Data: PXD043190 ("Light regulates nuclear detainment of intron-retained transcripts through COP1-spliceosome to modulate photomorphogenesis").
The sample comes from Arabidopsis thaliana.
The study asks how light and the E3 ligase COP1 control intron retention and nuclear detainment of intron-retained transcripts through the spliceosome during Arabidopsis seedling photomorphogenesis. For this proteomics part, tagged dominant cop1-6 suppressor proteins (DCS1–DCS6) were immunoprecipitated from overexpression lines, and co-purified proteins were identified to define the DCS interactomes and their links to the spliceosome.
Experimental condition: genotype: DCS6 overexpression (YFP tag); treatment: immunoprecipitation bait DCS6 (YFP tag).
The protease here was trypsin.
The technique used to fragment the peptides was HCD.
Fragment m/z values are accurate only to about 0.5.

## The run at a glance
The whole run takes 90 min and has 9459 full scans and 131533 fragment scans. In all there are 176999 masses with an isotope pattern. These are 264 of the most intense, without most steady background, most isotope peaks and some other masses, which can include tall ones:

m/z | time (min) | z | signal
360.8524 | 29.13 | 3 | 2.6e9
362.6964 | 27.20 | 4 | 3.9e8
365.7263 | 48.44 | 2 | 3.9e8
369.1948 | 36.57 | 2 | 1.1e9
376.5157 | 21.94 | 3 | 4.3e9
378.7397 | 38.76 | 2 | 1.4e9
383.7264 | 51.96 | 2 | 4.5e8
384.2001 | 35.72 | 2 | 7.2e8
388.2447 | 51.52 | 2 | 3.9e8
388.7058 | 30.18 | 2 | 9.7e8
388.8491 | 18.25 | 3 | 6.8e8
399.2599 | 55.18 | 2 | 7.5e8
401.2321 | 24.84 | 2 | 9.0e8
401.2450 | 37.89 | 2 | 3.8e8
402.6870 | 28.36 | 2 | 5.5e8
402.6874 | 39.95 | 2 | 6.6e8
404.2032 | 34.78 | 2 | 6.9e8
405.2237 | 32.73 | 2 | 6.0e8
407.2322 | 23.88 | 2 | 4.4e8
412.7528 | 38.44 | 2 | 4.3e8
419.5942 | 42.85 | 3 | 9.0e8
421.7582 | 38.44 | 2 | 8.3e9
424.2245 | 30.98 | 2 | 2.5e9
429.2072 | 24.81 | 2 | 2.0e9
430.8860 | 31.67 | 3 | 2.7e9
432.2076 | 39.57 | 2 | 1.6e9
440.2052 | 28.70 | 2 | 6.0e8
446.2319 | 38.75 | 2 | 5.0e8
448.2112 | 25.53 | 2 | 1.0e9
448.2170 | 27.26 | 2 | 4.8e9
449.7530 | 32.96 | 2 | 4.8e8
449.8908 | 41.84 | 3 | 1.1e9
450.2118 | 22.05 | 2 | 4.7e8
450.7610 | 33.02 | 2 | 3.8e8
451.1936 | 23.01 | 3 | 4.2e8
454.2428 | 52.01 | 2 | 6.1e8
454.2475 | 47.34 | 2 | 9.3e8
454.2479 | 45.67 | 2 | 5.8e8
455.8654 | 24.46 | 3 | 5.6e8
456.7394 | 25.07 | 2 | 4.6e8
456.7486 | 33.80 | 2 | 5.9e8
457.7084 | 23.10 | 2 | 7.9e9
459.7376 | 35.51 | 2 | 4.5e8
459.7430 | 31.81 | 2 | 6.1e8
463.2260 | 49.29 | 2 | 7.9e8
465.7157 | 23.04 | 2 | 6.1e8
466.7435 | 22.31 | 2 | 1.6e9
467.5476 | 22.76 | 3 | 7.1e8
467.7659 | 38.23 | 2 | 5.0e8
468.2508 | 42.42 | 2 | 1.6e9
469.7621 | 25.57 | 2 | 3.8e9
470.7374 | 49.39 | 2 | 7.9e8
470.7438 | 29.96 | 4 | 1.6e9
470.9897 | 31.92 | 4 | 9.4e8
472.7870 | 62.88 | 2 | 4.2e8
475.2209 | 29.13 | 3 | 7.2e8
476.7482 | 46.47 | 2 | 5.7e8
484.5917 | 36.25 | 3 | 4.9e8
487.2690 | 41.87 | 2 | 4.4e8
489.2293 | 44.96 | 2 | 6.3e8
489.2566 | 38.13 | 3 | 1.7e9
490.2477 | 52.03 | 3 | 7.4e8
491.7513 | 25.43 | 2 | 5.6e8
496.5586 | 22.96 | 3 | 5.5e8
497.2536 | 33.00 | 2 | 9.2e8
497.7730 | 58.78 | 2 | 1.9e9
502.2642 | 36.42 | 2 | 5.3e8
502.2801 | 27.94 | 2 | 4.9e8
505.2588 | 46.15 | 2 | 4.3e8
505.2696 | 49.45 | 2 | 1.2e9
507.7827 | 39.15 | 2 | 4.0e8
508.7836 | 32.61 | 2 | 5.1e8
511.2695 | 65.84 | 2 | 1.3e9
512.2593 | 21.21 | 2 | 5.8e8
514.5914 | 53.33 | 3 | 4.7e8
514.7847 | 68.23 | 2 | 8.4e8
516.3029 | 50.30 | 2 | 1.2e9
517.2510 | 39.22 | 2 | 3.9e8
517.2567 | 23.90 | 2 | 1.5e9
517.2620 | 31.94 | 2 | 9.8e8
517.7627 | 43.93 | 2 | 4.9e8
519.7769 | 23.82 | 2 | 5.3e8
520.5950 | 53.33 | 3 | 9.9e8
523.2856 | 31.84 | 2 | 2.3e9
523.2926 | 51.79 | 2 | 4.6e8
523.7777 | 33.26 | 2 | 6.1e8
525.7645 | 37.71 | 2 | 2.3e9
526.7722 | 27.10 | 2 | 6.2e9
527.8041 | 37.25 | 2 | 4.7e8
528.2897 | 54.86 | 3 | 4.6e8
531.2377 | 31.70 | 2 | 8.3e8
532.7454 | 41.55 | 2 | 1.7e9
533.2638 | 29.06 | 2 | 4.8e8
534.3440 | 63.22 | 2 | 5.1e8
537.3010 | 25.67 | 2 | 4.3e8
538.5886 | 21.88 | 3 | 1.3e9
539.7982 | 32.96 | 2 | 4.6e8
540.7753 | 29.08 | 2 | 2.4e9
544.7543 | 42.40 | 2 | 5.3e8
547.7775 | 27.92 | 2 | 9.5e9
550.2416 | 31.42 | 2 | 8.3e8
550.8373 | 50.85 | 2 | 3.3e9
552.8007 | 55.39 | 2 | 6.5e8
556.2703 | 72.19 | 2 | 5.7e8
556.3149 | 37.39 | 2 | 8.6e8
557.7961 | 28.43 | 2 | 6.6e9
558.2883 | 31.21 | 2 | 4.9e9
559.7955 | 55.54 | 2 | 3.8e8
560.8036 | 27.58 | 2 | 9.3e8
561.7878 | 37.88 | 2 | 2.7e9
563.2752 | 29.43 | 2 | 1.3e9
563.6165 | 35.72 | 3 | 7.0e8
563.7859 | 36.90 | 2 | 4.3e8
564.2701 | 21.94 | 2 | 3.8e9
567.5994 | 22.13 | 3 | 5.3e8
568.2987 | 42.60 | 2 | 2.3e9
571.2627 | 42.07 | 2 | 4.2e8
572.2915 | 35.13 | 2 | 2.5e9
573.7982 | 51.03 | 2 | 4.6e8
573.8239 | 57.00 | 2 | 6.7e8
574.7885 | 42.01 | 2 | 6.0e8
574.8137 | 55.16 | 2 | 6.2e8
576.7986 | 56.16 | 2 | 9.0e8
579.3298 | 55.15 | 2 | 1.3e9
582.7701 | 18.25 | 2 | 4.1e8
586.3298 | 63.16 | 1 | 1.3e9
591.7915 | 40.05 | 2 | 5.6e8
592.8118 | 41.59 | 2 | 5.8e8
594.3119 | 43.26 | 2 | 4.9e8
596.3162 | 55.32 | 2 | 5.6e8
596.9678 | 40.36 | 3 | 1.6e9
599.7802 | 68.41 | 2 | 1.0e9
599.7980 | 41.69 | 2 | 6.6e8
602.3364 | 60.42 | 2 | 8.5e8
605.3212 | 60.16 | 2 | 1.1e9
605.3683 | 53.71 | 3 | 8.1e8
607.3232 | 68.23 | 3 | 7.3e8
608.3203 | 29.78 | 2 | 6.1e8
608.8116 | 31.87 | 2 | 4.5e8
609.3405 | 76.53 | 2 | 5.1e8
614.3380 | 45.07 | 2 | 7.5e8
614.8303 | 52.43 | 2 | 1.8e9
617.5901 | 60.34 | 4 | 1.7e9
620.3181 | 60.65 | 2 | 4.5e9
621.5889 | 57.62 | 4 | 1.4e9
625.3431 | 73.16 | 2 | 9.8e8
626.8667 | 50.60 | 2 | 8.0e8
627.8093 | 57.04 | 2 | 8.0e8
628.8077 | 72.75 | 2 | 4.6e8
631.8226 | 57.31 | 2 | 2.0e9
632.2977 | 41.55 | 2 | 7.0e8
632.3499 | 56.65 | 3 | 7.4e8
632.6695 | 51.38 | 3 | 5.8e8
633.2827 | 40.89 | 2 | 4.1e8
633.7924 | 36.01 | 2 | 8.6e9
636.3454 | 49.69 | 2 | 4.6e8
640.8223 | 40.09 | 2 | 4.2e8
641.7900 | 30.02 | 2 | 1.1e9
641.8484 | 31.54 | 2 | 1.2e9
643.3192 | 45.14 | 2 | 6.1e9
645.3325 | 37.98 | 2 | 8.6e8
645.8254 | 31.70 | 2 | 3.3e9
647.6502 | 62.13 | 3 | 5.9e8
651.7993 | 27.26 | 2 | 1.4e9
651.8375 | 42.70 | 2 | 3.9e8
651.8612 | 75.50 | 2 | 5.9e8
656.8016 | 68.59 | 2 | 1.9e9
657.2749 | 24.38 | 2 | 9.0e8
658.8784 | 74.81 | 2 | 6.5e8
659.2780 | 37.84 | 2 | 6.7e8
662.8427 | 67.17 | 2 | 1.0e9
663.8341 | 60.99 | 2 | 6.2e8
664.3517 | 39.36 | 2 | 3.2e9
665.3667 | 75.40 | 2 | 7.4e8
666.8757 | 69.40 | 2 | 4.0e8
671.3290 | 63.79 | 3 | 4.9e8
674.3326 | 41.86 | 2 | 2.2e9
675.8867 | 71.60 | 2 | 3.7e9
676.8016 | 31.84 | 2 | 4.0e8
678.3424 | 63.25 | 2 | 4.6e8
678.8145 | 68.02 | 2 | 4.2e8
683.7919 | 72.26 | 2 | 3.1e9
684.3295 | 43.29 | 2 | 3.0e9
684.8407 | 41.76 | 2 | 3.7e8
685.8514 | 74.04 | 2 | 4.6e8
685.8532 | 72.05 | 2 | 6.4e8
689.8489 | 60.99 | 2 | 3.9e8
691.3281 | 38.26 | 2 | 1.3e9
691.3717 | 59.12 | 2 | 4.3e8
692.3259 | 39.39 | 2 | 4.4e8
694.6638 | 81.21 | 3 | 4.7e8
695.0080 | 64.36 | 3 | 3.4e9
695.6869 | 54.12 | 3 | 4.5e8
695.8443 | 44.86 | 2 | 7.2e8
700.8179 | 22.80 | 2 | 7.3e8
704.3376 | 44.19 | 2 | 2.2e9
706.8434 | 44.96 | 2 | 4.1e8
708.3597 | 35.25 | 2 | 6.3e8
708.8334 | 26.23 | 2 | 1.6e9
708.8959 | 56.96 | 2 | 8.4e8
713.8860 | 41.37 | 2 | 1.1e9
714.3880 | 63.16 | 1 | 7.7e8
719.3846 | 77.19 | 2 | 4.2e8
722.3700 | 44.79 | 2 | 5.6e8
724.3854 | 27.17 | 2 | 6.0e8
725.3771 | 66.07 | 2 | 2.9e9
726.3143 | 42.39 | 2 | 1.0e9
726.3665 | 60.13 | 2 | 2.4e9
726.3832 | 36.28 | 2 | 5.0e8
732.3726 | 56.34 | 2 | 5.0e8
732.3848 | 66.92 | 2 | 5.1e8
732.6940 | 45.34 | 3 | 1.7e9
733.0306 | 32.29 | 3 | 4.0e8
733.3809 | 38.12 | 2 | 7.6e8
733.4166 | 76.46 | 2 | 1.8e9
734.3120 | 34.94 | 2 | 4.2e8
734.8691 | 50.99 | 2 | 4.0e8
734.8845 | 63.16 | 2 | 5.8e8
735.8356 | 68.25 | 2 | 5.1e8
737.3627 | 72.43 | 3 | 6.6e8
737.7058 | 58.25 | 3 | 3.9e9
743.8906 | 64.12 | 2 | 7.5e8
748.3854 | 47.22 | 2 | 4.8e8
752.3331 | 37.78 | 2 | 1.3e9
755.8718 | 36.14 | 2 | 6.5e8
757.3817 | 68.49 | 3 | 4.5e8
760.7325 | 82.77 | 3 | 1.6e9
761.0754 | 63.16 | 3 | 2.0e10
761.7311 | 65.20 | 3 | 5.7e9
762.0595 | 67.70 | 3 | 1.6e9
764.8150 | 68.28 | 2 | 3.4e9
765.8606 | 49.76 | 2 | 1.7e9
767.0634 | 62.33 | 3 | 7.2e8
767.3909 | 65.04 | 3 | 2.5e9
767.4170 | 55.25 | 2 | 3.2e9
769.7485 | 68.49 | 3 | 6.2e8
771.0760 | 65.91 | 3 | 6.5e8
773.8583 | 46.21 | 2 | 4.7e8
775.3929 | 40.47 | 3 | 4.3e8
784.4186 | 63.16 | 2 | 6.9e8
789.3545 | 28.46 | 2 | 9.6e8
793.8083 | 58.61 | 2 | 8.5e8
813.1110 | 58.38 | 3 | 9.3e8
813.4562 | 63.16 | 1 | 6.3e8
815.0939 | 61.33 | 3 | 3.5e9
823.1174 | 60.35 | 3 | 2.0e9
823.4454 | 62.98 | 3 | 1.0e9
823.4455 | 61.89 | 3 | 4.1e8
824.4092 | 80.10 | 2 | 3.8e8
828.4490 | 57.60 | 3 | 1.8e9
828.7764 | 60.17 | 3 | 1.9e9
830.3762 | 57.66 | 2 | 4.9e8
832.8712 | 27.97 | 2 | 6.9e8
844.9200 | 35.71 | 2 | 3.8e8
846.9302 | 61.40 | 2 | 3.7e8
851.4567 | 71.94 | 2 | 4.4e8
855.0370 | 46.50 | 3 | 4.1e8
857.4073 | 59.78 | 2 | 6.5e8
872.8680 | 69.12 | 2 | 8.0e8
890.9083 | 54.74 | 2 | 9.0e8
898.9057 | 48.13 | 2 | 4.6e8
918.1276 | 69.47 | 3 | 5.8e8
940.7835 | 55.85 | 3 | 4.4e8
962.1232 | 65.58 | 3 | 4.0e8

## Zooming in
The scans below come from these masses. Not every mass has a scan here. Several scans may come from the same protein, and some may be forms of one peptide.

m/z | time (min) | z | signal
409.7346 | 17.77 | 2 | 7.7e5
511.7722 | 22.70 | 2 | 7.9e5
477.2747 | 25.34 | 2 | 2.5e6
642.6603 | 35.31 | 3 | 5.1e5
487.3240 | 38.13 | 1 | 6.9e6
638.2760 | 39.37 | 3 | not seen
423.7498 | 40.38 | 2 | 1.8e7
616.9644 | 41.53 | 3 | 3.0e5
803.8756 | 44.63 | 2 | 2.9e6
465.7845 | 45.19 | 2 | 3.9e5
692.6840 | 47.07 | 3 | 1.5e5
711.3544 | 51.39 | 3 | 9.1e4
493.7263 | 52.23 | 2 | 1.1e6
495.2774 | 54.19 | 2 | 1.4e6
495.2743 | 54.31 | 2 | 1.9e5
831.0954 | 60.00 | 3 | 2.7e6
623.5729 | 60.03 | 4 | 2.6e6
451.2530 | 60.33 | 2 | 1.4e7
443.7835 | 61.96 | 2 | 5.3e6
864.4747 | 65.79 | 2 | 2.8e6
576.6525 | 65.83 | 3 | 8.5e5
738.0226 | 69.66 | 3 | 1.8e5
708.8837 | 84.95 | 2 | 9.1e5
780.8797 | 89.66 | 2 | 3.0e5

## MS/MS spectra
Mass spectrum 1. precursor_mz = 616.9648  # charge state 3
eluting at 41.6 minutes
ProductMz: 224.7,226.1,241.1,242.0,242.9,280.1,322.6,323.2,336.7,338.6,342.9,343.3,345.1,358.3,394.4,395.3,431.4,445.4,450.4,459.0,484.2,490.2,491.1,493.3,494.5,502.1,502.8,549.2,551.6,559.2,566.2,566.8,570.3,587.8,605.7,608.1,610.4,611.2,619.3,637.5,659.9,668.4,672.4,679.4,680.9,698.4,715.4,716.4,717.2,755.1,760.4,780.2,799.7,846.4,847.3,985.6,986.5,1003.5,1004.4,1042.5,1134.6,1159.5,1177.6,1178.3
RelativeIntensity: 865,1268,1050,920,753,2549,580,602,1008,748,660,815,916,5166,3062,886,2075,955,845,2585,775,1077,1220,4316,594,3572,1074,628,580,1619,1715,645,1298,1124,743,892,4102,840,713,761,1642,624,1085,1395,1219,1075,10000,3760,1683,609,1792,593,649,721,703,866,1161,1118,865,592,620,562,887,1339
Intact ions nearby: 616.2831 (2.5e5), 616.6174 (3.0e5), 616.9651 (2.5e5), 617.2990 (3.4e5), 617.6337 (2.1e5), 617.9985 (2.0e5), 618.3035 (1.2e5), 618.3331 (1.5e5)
Matched peaks: 715.4 -> y6 | 358.3 -> y6++ | 493.3 -> b9-H2O++ | 716.4 -> y6 isotope | 502.1 -> b9++ | 394.4 -> b7++ | 459.0 -> b8++ | 280.1 -> b5++ | 431.4 -> b4 | 1003.5 -> b9 | 672.4 -> b6 | 490.2 -> y4 | 698.4 -> y6-NH3 | 336.7 -> b6++ | 1177.6 -> y10 | 1004.4 -> b9 isotope | 343.3 -> y3 | 846.4 -> y7 | 1134.6 -> b10 | 1159.5 -> y10-H2O
Rank 1: HVGHQIDESMPQFPAR
Conf.: 99%
Protein: Pentatricopeptide repeat-containing protein MRL1, chloroplastic (MRL1, Q0WLC6)

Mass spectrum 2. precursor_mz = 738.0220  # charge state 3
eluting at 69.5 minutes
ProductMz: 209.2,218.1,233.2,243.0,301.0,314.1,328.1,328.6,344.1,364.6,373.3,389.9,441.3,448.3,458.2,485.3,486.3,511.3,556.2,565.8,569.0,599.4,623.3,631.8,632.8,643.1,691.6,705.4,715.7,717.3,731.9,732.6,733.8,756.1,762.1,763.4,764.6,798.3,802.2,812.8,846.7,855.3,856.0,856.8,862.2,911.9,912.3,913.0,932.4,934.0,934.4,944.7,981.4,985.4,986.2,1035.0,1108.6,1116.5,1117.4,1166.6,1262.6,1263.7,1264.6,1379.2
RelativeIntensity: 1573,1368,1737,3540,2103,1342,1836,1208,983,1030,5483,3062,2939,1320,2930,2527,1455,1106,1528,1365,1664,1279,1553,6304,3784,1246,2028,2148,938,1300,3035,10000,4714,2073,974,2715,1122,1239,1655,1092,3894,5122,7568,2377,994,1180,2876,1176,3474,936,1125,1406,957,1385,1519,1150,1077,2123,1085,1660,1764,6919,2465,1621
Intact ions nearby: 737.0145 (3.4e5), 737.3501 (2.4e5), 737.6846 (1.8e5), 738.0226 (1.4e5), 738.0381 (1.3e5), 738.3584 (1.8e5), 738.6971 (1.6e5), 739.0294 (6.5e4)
Matched peaks: 631.8 -> y11++ | 855.3 -> y15++ | 243.0 -> b2 | 932.4 -> b16++ | 731.9 -> precursor-H2O+++ | 912.3 -> y16++ | 485.3 -> b4-H2O | 705.4 -> y12++ | 1262.6 -> y11 | 985.4 -> y17++ | 218.1 -> y2 | 1108.6 -> y9
Rank 1: QNFIWGGFPGPEKEFEMAK
Conf.: 99%
Protein: Uncharacterized methyltransferase At1g78140, chloroplastic (At1g78140, Q8LBV4)

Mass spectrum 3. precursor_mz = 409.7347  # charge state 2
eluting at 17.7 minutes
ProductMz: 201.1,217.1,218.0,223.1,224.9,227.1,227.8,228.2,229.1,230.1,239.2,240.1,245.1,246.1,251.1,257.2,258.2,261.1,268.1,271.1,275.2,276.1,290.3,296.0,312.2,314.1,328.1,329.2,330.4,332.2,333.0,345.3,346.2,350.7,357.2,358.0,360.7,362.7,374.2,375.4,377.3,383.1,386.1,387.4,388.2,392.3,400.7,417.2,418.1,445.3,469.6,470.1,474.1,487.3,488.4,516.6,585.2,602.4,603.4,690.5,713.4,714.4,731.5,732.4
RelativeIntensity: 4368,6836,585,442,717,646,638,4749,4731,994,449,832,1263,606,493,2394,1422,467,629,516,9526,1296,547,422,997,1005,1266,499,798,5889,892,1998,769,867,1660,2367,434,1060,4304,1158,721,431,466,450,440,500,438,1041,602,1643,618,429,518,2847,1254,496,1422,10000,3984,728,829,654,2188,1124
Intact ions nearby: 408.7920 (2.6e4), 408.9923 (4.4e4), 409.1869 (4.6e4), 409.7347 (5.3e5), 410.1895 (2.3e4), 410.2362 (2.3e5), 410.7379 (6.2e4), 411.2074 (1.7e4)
Matched peaks: 602.4 -> y5 | 275.2 -> y2 | 217.1 -> b2 | 332.2 -> b3 | 374.2 -> y3 | 603.4 -> y5 isotope | 487.3 -> y4 | 257.2 -> y2-H2O | 731.5 -> y6 | 357.2 -> y3-NH3 or y6-H2O++ | 445.3 -> b4 | 488.4 -> y4 isotope | 375.4 -> y3 isotope | 732.4 -> y6 isotope | 417.2 -> a4 | 314.1 -> b3-H2O
Rank 1: SEDIVKK
Conf.: 98%
Protein: AT4g32260/F10M6_100 (PDE334, Q42139)

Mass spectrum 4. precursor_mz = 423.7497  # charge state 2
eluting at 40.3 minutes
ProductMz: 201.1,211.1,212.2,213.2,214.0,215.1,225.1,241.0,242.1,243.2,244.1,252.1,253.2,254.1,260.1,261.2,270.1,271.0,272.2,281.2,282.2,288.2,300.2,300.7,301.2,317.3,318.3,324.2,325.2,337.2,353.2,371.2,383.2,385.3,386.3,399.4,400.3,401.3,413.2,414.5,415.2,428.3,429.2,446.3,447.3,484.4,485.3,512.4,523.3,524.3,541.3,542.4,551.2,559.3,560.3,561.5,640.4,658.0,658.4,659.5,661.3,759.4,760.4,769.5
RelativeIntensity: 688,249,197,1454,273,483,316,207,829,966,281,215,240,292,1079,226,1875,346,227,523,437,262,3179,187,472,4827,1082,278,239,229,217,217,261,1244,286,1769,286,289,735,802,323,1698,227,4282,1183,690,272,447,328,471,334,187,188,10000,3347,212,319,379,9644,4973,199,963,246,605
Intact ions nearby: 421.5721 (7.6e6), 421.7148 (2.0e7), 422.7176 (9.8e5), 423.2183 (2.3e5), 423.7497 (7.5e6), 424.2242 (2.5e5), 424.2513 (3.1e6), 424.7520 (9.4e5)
Matched peaks: 559.3 -> y5 | 658.4 -> y6 | 659.5 -> y6 isotope | 317.3 -> y3 | 446.3 -> y4 | 560.3 -> y5 isotope | 300.2 -> y3-NH3 | 270.1 -> b3-H2O | 428.3 -> y4-H2O | 447.3 -> y4 isotope | 260.1 -> a3 or y2 | 243.2 -> y2-NH3 | 759.4 -> y7 | 242.1 -> y2-H2O | 414.5 -> precursor-H2O++ | 541.3 -> y5-H2O | 640.4 -> y6-H2O | 401.3 -> b4 | 288.2 -> b3 | 383.2 -> b4-H2O | 760.4 -> y7 isotope
Rank 1: STVLEGLK
Conf.: 98%
Protein: Glycine cleavage system H protein 1, mitochondrial (GDH1, P25855)

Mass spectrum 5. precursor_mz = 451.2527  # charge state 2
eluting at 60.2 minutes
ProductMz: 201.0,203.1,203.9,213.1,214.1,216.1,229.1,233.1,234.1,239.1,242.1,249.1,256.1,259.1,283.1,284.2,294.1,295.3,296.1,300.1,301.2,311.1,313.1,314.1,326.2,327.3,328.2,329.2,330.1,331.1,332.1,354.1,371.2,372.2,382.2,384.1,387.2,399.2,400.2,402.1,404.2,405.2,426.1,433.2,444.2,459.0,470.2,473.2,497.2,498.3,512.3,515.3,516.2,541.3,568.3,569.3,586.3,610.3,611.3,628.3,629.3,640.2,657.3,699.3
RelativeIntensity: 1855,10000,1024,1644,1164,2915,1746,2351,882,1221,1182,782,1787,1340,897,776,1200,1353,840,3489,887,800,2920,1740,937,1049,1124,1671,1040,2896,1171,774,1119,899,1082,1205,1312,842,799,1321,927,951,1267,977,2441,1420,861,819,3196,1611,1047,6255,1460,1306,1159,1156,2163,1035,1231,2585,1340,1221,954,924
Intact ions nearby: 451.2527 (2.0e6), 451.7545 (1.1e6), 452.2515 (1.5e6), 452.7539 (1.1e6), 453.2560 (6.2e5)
Matched peaks: 203.1 -> y2 | 515.3 -> y5 | 300.1 -> b3 | 497.2 -> b5-H2O | 628.3 -> b6 | 516.2 -> y5 isotope | 629.3 -> b6 isotope | 387.2 -> b4 or y4 | 611.3 -> b6-NH3 | 610.3 -> b6-H2O | 699.3 -> b7
Rank 1: ALDSQIAAL
Conf.: 95%
Protein: AT4g32260/F10M6_100 (PDE334, Q42139)

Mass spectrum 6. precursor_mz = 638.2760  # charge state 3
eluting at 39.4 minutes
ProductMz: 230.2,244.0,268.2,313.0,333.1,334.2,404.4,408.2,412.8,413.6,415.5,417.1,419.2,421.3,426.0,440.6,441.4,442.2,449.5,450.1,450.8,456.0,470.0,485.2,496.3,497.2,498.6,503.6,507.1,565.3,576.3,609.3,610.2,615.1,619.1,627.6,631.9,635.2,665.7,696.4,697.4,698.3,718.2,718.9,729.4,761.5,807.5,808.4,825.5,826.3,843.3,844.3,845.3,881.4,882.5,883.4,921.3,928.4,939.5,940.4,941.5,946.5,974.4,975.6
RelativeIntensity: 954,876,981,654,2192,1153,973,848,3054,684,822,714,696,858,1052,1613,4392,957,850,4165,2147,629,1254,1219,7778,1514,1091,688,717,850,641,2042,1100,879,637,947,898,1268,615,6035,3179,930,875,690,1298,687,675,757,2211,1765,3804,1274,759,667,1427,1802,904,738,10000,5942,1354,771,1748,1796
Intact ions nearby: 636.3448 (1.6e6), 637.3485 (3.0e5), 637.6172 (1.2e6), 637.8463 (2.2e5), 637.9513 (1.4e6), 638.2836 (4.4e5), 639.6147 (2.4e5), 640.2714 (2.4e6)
Matched peaks: 939.5 -> y9 | 496.3 -> y4 | 696.4 -> y6 | 940.4 -> y9 isotope | 843.3 -> b9 | 697.4 -> y6 isotope | 825.5 -> y7 | 333.1 -> y3 | 609.3 -> y5 | 974.4 -> b10 | 497.2 -> y4 isotope | 882.5 -> y8 | 844.3 -> b9 isotope | 230.2 -> b3 | 615.1 -> b6 | 718.2 -> y14++ | 808.4 -> y7-NH3 | 928.4 -> y18++
Rank 1: GGDFTHGNGMGGESIYGEK
Conf.: 99%
Protein: Peptidyl-prolyl cis-trans isomerase CYP20-1 (CYP20-1, Q9SP02)

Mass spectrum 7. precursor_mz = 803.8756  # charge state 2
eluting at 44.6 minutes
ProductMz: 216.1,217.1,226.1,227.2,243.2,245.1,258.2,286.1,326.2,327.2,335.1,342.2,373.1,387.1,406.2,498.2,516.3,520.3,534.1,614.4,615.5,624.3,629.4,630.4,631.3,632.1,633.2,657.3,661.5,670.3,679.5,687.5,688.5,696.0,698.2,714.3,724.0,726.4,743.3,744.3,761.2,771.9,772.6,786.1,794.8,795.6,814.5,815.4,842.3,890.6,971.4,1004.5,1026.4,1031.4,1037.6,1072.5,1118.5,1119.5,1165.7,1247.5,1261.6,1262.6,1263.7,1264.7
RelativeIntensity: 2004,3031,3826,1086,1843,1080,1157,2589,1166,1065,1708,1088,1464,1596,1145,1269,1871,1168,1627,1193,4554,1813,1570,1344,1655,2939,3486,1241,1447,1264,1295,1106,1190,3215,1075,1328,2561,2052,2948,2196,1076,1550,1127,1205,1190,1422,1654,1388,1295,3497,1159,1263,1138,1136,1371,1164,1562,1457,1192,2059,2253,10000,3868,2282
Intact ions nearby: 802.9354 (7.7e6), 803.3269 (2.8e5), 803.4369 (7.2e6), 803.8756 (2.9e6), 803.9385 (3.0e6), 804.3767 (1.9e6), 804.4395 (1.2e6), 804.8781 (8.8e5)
Matched peaks: 890.6 -> b8 | 633.2 -> b6 | 696.0 -> y13++ | 217.1 -> b2 | 743.3 -> b7-H2O | 286.1 -> b3-H2O | 724.0 -> b13++ | 1247.5 -> b11 | 534.1 -> b5 | 387.1 -> b4-H2O | 1118.5 -> b10 | 794.8 -> precursor-H2O++ | 342.2 -> y4-H2O | 761.2 -> b7
Rank 1: DTSTEVKELDEQAAA
Conf.: 99%
Protein: AT4g32260/F10M6_100 (PDE334, Q42139)

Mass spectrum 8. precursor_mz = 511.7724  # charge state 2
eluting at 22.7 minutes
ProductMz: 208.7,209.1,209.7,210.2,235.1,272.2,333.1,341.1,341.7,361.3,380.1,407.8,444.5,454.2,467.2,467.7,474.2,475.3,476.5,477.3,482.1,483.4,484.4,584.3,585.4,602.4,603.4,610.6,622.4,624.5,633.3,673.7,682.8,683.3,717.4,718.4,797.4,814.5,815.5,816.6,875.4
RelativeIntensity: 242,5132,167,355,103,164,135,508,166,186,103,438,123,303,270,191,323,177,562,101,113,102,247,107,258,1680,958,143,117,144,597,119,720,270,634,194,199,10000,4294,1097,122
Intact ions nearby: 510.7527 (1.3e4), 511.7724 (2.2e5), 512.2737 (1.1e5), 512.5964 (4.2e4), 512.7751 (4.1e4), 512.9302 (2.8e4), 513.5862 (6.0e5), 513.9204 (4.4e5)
Matched peaks: 814.5 -> y7 | 209.1 -> b2 | 815.5 -> y7 isotope | 602.4 -> y5 | 717.4 -> y6 | 476.5 -> y8++ | 407.8 -> y7++ | 474.2 -> y4 | 585.4 -> y5-NH3 | 718.4 -> y6 isotope
Rank 1: AHPDQIVSR
Conf.: 99%
Protein: hypothetical protein (AT9943_LOCUS19082, A0A7G2FEF9)

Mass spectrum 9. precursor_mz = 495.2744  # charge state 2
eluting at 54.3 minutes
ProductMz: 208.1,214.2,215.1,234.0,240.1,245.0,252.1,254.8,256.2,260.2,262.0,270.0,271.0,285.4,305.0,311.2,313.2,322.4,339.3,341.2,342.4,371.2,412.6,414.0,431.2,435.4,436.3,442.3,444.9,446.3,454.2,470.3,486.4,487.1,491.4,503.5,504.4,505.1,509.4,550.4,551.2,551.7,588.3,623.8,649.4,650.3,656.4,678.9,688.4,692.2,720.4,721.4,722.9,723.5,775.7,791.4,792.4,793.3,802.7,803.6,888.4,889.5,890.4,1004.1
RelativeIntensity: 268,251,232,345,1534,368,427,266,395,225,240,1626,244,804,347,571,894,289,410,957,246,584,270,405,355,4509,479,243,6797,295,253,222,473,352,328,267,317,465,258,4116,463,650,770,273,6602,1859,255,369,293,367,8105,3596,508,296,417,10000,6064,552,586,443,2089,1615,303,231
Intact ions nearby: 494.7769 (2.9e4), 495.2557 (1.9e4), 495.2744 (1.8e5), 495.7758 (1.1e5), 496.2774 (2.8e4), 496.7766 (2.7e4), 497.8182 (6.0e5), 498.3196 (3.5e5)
Matched peaks: 791.4 -> y7 | 720.4 -> y6 | 444.9 -> y8++ | 649.4 -> y5 | 792.4 -> y7 isotope | 435.4 -> y3 | 550.4 -> y4 | 721.4 -> y6 isotope | 888.4 -> y8 | 270.0 -> b3 | 341.2 -> b4 | 313.2 -> a4 | 436.3 -> y3 isotope | 551.2 -> y4 isotope | 252.1 -> b3-H2O | 322.4 -> y2
Rank 1: TPAAVDLFR
Conf.: 99%
Protein: Exocyst complex component SEC6 (SEC6, Q94AI6)

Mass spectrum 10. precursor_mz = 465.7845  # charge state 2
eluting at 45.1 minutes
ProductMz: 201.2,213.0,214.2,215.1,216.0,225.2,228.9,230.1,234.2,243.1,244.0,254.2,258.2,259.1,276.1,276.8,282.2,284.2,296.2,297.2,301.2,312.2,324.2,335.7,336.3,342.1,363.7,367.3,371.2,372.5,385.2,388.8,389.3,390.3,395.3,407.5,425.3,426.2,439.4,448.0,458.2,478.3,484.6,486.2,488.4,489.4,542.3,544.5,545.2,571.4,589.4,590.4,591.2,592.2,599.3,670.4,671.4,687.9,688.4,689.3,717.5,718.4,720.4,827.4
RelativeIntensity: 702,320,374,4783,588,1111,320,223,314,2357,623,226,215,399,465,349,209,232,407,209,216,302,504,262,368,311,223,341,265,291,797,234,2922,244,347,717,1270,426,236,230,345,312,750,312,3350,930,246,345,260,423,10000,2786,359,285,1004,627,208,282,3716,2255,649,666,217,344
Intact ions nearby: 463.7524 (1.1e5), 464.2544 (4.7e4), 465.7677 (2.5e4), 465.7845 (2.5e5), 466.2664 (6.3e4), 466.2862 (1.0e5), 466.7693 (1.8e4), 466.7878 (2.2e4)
Matched peaks: 589.4 -> y5 | 215.1 -> a2 | 688.4 -> y6 | 488.4 -> y4 | 389.3 -> y3 | 590.4 -> y5 isotope | 243.1 -> b2 | 425.3 -> b4-H2O | 225.2 -> b2-H2O | 489.4 -> y4 isotope | 324.2 -> b3-H2O | 276.1 -> y2 | 426.2 -> b4-H2O isotope | 571.4 -> y5-H2O | 259.1 -> y2-NH3 | 542.3 -> b5 | 390.3 -> y3 isotope | 258.2 -> y2-H2O
Rank 1: ELVTVITR
Conf.: 99%
Protein: Farnesylcysteine lyase (FCLY, P57681)

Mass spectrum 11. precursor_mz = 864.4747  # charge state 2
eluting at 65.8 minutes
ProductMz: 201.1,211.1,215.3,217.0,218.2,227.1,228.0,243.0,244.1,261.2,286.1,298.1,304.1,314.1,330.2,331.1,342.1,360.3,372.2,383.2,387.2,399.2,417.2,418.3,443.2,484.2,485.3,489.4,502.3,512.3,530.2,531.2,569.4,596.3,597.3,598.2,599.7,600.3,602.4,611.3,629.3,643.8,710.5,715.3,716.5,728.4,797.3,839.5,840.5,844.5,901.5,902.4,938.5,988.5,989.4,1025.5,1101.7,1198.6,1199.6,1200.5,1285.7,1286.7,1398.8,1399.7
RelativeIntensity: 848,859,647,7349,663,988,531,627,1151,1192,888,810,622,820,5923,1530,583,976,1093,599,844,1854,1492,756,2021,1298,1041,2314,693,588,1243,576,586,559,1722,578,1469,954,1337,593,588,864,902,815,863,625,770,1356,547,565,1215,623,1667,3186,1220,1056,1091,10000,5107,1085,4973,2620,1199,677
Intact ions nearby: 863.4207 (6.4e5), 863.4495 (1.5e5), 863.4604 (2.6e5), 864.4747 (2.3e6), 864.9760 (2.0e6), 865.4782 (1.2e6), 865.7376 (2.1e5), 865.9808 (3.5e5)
Matched peaks: 1198.6 -> y11 | 217.0 -> b2 | 330.2 -> b3 | 1199.6 -> y11 isotope | 1285.7 -> y12 | 988.5 -> y9 | 1286.7 -> y12 isotope | 489.4 -> y4 | 443.2 -> b4 | 599.7 -> y11++ | 602.4 -> y5 | 530.2 -> b5 | 989.4 -> y9 isotope | 901.5 -> y8 | 1398.8 -> y13 | 261.2 -> y2 | 244.1 -> y2-NH3 | 1101.7 -> y10 | 360.3 -> y3 | 643.8 -> y12++ | 715.3 -> y6 | 502.3 -> a5 | 1399.7 -> y13 isotope | 243.0 -> y2-H2O | 902.4 -> y8 isotope | 512.3 -> b5-H2O | 531.2 -> b5 isotope | 844.5 -> y7
Rank 1: SEILSPISGEIIEVNK
Conf.: 99%
Protein: Glycine cleavage system H protein 1, mitochondrial (GDH1, P25855)

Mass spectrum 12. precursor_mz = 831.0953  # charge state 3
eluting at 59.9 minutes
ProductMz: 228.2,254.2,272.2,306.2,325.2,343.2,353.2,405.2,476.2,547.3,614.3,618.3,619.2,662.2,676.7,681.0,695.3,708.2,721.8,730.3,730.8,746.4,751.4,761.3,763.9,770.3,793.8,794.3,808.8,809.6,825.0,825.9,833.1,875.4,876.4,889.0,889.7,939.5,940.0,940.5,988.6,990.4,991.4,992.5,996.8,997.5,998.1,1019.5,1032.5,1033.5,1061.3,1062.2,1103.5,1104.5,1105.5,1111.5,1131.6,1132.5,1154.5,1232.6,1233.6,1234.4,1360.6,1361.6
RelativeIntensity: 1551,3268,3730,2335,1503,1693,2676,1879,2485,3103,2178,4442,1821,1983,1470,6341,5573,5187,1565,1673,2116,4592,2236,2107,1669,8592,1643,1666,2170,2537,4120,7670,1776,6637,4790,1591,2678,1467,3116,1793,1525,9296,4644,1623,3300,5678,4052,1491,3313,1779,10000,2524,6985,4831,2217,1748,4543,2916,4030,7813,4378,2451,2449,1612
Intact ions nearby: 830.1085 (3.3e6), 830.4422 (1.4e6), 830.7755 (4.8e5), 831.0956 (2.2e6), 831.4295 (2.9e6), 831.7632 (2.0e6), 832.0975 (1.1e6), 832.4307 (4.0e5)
Matched peaks: 1061.3 -> y19++ | 990.4 -> y9 | 1232.6 -> y11 | 1103.5 -> y10 | 875.4 -> y8 | 681.0 -> y12++ | 997.5 -> y18++ | 695.3 -> b13++ | 1104.5 -> y10 isotope | 876.4 -> y8 isotope | 991.4 -> y9 isotope | 746.4 -> y7 | 1131.6 -> b11 | 618.3 -> y6 | 1233.6 -> y11 isotope | 825.0 -> precursor-H2O+++ | 1154.5 -> y21++ | 272.2 -> b3 | 1032.5 -> b10 | 254.2 -> b3-H2O | 940.0 -> y17++ | 547.3 -> y5 | 1132.5 -> b11 isotope | 353.2 -> b4-H2O | 476.2 -> y4 | 1360.6 -> y12 | 306.2 -> y2 | 751.4 -> b14++ | 614.3 -> b6 | 808.8 -> b15++ | 730.8 -> y13++ | 405.2 -> y3 | 619.2 -> y6 isotope | 1033.5 -> b10 isotope | 343.2 -> a4 | 793.8 -> y22+++ | 1361.6 -> y12 isotope | 889.0 -> y16++ | 721.8 -> y13-NH3++ or y13-H2O++
Rank 1: LASVKDTSTEVKELDEQAAAVMR
Conf.: 99%
Protein: AT4g32260/F10M6_100 (PDE334, Q42139)

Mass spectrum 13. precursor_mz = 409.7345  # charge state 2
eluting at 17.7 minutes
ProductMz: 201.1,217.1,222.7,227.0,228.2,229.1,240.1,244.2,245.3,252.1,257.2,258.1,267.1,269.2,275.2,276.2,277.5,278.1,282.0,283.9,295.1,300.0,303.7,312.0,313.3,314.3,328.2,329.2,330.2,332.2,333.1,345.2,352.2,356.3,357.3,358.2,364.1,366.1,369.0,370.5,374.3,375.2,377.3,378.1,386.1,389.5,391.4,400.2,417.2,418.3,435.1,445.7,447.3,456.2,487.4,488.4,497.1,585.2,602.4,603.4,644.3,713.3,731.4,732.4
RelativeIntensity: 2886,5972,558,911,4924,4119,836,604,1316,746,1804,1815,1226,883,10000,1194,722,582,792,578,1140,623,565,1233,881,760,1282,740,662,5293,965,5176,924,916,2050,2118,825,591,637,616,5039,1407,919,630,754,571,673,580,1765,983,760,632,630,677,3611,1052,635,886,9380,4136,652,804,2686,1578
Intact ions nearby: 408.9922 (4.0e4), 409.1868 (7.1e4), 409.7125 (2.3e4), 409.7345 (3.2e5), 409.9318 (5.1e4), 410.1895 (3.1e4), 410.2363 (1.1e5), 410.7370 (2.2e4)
The same precursor as scan 3 and at about the same time. Shared peaks include that scan's b2, b3, y2, y3, y4, y5 and y6.
Matched peaks: 275.2 -> y2 | 602.4 -> y5 | 217.1 -> b2 | 332.2 -> b3 | 374.3 -> y3 | 603.4 -> y5 isotope | 487.4 -> y4 | 731.4 -> y6 | 357.3 -> y3-NH3 or y6-H2O++ | 257.2 -> y2-H2O | 417.2 -> a4 | 732.4 -> y6 isotope | 375.2 -> y3 isotope | 488.4 -> y4 isotope | 356.3 -> y3-H2O | 244.2 -> y4++
Rank 1: SEDIVKK
Conf.: 98%
Protein: AT4g32260/F10M6_100 (PDE334, Q42139)

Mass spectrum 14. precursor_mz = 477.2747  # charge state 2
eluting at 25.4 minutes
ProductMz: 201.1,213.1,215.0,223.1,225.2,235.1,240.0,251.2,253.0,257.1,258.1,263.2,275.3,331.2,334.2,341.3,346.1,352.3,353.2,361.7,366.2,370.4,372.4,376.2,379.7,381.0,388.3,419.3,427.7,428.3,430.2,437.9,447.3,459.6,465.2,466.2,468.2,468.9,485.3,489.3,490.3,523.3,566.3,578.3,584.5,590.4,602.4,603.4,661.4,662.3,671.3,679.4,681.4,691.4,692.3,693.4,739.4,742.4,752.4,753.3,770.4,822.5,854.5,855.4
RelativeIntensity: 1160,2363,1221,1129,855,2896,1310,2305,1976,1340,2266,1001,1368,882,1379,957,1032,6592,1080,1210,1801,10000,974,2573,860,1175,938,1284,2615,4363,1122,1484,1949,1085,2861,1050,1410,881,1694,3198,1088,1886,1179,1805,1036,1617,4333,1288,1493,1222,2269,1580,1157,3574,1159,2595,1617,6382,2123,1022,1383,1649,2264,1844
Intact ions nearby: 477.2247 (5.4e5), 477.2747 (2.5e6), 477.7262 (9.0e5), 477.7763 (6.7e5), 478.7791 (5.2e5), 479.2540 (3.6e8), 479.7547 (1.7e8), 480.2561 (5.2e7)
Matched peaks: 370.4 -> y6++ | 352.3 -> b3 | 602.4 -> y5 | 489.3 -> y4 | 465.2 -> b4 | 376.2 -> y3 | 854.5 -> y7 | 447.3 -> b4-H2O | 578.3 -> b5 | 739.4 -> y6 | 679.4 -> b6 | 661.4 -> b6-H2O | 334.2 -> b3-H2O | 275.3 -> y2 | 603.4 -> y5 isotope | 215.0 -> b2 | 490.3 -> y4 isotope | 353.2 -> b3 isotope | 466.2 -> b4 isotope
Rank 1: VDHLLTQK
Conf.: 99%
Protein: Exocyst complex component SEC6 (SEC6, Q94AI6)

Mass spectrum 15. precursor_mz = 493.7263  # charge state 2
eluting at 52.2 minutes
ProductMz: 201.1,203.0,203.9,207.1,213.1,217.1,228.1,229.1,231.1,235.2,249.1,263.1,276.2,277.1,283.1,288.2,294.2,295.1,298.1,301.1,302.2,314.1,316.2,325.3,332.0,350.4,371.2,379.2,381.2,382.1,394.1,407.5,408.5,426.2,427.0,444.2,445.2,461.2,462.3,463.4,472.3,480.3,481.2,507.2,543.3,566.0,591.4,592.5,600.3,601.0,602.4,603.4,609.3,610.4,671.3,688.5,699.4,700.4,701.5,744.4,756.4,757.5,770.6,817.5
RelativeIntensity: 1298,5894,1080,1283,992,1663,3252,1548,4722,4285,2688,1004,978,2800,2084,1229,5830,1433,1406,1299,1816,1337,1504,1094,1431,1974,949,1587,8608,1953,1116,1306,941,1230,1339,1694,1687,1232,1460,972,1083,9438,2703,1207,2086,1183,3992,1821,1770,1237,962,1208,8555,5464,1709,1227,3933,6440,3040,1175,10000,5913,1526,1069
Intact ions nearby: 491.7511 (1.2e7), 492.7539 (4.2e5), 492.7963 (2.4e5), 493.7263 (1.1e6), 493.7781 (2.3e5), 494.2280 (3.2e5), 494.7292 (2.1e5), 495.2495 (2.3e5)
Matched peaks: 756.4 -> y6 | 480.3 -> y4 | 381.2 -> y3 | 609.3 -> y5 | 757.5 -> y6 isotope | 203.0 -> a2 | 294.2 -> y2 | 231.1 -> b2 | 481.2 -> y4 isotope | 382.1 -> y3 isotope | 462.3 -> y4-H2O | 507.2 -> b4 | 213.1 -> b2-H2O | 276.2 -> y2-H2O
Rank 1: DDFEVSFK
Conf.: 98%
Protein: Pentatricopeptide repeat-containing protein MRL1, chloroplastic (MRL1, Q0WLC6)

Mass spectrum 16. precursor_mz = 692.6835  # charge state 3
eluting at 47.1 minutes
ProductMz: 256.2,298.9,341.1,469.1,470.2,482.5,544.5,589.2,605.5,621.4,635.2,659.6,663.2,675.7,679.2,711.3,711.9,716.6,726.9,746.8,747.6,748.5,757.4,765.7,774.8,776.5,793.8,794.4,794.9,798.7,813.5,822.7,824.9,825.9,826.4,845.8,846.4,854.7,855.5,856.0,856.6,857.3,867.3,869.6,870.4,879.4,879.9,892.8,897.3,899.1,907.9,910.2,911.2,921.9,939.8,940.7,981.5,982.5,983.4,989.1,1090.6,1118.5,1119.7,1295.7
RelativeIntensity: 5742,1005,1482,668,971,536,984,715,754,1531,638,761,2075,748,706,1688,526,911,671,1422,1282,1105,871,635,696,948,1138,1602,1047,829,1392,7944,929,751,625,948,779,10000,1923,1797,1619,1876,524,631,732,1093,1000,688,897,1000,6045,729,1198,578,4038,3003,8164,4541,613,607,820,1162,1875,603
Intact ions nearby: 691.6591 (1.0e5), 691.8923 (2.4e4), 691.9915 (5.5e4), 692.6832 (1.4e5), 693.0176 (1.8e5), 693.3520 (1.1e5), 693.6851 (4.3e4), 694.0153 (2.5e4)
Matched peaks: 854.7 -> y17++ | 981.5 -> y9 | 256.2 -> b3 | 982.5 -> y9 isotope | 939.8 -> y19++ | 711.3 -> y13++ | 621.4 -> y5-H2O | 746.8 -> y14++ | 911.2 -> y18++ | 1118.5 -> y10 | 679.2 -> y6-NH3 | 989.1 -> y20++ | 867.3 -> y8-NH3
Rank 1: VVGIGGTAGM(ox)VHPSTGYMVAR
Conf.: 85%
Protein: Lycopene beta cyclase, chloroplastic (LCY1, Q38933)

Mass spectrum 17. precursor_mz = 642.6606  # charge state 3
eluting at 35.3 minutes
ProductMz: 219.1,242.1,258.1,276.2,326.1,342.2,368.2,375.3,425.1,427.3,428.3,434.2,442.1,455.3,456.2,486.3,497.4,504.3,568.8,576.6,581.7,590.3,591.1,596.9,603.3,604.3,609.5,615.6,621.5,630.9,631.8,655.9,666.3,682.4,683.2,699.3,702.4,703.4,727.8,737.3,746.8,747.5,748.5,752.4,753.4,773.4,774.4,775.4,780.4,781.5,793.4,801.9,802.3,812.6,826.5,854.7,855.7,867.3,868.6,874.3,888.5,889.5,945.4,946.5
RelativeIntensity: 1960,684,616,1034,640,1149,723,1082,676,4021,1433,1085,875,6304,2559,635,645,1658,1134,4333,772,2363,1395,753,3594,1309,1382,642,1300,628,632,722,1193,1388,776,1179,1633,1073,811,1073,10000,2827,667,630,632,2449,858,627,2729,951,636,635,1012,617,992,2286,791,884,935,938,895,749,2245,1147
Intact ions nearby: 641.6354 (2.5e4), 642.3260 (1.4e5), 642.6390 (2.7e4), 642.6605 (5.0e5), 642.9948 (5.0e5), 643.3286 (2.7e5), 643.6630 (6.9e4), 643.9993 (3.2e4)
Matched peaks: 455.3 -> b4 | 427.3 -> a4 | 603.3 -> y5 | 780.4 -> b8 | 456.2 -> b4 isotope | 773.4 -> y7 | 945.4 -> y9 | 504.3 -> y4 | 702.4 -> y6 | 609.5 -> b6 | 604.3 -> y5 isotope | 666.3 -> b7 | 342.2 -> b3 | 946.5 -> y9 isotope | 434.2 -> b9++ | 375.3 -> y3 | 276.2 -> y2 | 781.5 -> b8 isotope | 888.5 -> y8 | 774.4 -> y7 isotope | 486.3 -> y4-H2O | 630.9 -> y12++ | 258.1 -> y2-H2O
Rank 1: RGQIPGGNSNGDAVVEVEK
Conf.: 99%
Protein: DEAD-box ATP-dependent RNA helicase 8 (RH8, Q8RXK6)

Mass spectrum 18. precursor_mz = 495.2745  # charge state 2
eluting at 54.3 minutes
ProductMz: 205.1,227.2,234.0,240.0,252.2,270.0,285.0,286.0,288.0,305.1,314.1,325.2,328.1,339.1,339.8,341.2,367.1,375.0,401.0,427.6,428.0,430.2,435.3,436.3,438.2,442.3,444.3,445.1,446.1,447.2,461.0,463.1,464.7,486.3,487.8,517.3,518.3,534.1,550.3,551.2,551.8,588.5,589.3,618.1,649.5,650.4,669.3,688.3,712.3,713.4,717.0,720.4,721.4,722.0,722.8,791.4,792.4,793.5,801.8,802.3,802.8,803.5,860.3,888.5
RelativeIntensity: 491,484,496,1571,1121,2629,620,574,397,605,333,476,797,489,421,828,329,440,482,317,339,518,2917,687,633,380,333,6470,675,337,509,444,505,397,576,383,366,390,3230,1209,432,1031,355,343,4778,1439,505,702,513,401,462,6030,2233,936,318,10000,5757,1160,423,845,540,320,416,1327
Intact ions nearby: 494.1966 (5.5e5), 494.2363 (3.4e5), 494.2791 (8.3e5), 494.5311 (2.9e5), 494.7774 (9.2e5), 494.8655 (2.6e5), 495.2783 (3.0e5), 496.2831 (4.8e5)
The same precursor as scan 9 and at about the same time. Shared peaks include that scan's b4, y3, y4, y5, y6, y7, y8 and y8++.
Matched peaks: 791.4 -> y7 | 445.1 -> y8++ | 720.4 -> y6 | 792.4 -> y7 isotope | 649.5 -> y5 | 550.3 -> y4 | 435.3 -> y3 | 270.0 -> b3 | 721.4 -> y6 isotope | 650.4 -> y5 isotope | 888.5 -> y8 | 551.2 -> y4 isotope | 252.2 -> b3-H2O | 341.2 -> b4 | 436.3 -> y3 isotope
Rank 1: TPAAVDLFR
Conf.: 99%
Protein: Exocyst complex component SEC6 (SEC6, Q94AI6)

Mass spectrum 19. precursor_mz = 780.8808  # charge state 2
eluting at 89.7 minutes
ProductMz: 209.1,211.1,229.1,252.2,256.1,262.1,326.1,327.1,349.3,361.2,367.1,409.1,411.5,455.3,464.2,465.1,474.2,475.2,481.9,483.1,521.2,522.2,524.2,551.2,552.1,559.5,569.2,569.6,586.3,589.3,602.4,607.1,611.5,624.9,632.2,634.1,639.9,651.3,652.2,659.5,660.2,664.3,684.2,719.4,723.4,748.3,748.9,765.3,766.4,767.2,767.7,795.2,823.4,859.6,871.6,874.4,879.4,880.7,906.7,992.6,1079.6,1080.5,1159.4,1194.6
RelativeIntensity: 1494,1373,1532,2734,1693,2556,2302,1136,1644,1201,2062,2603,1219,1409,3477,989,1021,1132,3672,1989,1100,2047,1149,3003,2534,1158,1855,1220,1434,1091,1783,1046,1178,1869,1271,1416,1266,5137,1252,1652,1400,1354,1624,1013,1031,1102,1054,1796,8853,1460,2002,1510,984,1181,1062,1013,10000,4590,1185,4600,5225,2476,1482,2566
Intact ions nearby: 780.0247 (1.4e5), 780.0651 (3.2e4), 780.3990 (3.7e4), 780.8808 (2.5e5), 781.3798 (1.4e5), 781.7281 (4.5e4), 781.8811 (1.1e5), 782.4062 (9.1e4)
Matched peaks: 879.4 -> y7 | 766.4 -> y6 | 1079.6 -> y9 | 651.3 -> y5 | 992.6 -> y8 | 481.9 -> b5 | 464.2 -> b5-H2O | 551.2 -> b6-H2O | 252.2 -> a3 | 409.1 -> y3 | 1194.6 -> y10 | 262.1 -> y2 or b3-H2O | 1080.5 -> y9 isotope | 367.1 -> b4 | 522.2 -> y4 | 569.2 -> b6 | 795.2 -> b8 | 209.1 -> b2 | 664.3 -> b7-H2O | 652.2 -> y5 isotope | 748.3 -> y6-H2O
Rank 1: (pyro)-QPASDSLLDELFSR
Conf.: 99%
Protein: Farnesylcysteine lyase (FCLY, P57681)

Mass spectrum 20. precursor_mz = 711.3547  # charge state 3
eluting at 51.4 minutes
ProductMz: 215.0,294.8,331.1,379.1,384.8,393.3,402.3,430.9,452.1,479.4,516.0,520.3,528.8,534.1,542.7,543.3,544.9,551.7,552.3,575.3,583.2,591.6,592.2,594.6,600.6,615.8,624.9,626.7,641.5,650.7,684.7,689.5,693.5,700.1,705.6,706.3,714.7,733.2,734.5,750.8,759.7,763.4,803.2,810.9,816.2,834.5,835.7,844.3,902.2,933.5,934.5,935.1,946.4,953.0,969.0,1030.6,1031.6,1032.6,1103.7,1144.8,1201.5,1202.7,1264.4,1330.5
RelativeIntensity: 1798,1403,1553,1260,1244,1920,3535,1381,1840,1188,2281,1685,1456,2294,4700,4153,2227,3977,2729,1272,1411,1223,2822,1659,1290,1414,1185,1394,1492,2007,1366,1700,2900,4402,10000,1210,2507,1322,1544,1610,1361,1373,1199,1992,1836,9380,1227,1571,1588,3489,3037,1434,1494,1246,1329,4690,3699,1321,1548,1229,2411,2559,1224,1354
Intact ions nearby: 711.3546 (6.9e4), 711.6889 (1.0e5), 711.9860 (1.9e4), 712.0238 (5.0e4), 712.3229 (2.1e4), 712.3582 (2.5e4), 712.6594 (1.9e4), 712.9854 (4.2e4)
Matched peaks: 834.5 -> y7 | 542.7 -> b10-H2O++ | 1030.6 -> y9 | 551.7 -> b10++ | 1031.6 -> y9 isotope | 933.5 -> y8 | 592.2 -> y5 | 714.7 -> b13++ | 1201.5 -> y11 | 534.1 -> b5-H2O | 516.0 -> y9++ | 215.0 -> a2 | 734.5 -> y13++ | 1330.5 -> y12 | 600.6 -> b11++ | 575.3 -> y5-NH3 | 379.1 -> y3 | 1144.8 -> y10
Rank 1: EIHGDIHEGNPVEINVGFR
Conf.: 99%
Protein: Pentatricopeptide repeat-containing protein MRL1, chloroplastic (MRL1, Q0WLC6)

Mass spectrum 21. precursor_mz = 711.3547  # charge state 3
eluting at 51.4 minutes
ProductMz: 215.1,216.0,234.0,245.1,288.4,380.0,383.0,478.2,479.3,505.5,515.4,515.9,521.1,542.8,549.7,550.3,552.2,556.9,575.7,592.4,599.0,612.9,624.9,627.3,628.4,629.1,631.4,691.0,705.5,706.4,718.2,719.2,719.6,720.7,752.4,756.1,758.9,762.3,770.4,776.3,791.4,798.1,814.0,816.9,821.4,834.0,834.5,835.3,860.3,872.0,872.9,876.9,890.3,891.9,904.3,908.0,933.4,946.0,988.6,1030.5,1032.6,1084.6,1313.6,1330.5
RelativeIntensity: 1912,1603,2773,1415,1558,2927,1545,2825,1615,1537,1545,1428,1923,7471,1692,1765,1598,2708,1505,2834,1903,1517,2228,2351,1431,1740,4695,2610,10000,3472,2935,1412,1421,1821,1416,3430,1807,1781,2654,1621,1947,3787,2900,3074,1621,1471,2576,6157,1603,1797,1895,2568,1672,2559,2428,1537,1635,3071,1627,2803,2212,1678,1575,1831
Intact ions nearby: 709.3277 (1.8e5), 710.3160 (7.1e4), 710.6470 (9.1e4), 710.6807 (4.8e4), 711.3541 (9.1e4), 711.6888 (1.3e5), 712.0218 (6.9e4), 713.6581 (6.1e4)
The same precursor as scan 20 and at about the same time. Shared peaks include that scan's y5, y7, y8, y9, y9++ and y12.
Matched peaks: 542.8 -> b10-H2O++ | 380.0 -> b3 | 592.4 -> y5 | 478.2 -> y4 | 1030.5 -> y9 | 834.5 -> y7 | 876.9 -> y16++ | 791.4 -> y14++ | 215.1 -> a2 | 1330.5 -> y12 | 933.4 -> y8 | 988.6 -> b9 | 515.9 -> y9++
Rank 1: EIHGDIHEGNPVEINVGFR
Conf.: 99%
Protein: Pentatricopeptide repeat-containing protein MRL1, chloroplastic (MRL1, Q0WLC6)

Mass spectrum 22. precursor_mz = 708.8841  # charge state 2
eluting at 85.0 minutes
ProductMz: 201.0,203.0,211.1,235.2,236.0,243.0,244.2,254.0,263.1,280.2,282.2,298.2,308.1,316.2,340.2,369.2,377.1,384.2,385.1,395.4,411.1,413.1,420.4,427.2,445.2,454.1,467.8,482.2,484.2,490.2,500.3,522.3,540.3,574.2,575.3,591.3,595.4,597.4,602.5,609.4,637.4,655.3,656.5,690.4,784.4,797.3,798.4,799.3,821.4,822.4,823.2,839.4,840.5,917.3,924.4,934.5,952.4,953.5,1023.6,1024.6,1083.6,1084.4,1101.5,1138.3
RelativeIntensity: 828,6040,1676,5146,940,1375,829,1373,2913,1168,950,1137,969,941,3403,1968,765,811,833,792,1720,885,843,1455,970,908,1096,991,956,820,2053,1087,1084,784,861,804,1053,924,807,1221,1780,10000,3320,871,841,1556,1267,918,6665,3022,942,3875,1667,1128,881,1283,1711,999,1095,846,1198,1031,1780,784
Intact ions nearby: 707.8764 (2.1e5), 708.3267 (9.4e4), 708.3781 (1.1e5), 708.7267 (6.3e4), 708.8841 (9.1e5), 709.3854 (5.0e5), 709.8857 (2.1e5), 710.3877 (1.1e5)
Matched peaks: 203.0 -> y2 | 235.2 -> a2 | 263.1 -> b2 | 500.3 -> y5 | 1101.5 -> b10 | 1083.6 -> b10-H2O | 298.2 -> y3-H2O | 917.3 -> b8 | 1084.4 -> b10-H2O isotope | 482.2 -> y5-H2O | 445.2 -> a4 | 316.2 -> y3 | 784.4 -> b7-H2O | 385.1 -> y4-H2O | 602.5 -> b5 | 574.2 -> a5
Rank 1: YVPLESLDPSLAL
Conf.: 55%
Protein: Cysteine protease ATG4b (ATG4B, Q9M1Y0) (or a close relative), if the peptide is right

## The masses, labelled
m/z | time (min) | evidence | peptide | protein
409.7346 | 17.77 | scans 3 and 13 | SEDIVKK | PDE334
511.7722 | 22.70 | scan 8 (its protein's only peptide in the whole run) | AHPDQIVSR | hypothetical protein (A0A7G2FEF9) (rests on one peptide)
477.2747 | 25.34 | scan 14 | VDHLLTQK | SEC6
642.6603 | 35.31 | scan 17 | RGQIPGGNSNGDAVVEVEK | RH8
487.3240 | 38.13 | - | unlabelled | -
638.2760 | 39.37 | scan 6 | GGDFTHGNGMGGESIYGEK | CYP20-1
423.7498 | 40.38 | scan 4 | STVLEGLK | GDH1
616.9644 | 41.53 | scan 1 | HVGHQIDESMPQFPAR | MRL1
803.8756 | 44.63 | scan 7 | DTSTEVKELDEQAAA | PDE334
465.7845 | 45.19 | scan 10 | ELVTVITR | FCLY
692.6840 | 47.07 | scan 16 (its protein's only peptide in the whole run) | VVGIGGTAGM(ox)VHPSTGYMVAR | LCY1 (rests on one peptide)
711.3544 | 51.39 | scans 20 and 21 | EIHGDIHEGNPVEINVGFR | MRL1
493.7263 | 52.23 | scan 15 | DDFEVSFK | MRL1
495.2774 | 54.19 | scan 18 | TPAAVDLFR | SEC6
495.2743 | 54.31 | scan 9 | TPAAVDLFR | SEC6
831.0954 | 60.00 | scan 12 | LASVKDTSTEVKELDEQAAAVMR | PDE334
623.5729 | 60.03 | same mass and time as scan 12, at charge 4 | LASVKDTSTEVKELDEQAAAVMR | PDE334
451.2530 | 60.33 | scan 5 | ALDSQIAAL | PDE334
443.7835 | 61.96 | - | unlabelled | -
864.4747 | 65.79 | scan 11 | SEILSPISGEIIEVNK | GDH1
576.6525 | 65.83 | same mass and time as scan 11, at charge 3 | SEILSPISGEIIEVNK | GDH1
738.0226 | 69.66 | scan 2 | QNFIWGGFPGPEKEFEMAK | At1g78140
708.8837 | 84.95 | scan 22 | YVPLESLDPSLAL (uncertain) | ATG4B (or a close relative), if the peptide is right
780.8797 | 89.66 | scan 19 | (pyro)-QPASDSLLDELFSR | FCLY

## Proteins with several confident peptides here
- Scans 1, 15, 20 and 21: 3 peptides of Pentatricopeptide repeat-containing protein MRL1, chloroplastic (MRL1, Q0WLC6). These scans cover residues 125-143, 374-389 and 798-805 of its 1089 residues.
- Scans 3, 5, 7, 12 and 13: 4 peptides of AT4g32260/F10M6_100 (PDE334, Q42139). These scans cover residues 125-147 and 200-215 of its 219 residues.
- Scans 4 and 11: 2 peptides of Glycine cleavage system H protein 1, mitochondrial (GDH1, P25855). These scans cover residues 35-42 and 100-115 of its 165 residues.
- Scans 9, 14 and 18: 2 peptides of Exocyst complex component SEC6 (SEC6, Q94AI6). These scans cover residues 433-441 and 613-620 of its 752 residues.
- Scans 10 and 19: 2 peptides of Farnesylcysteine lyase (FCLY, P57681). These scans cover residues 233-240 and 403-416 of its 500 residues.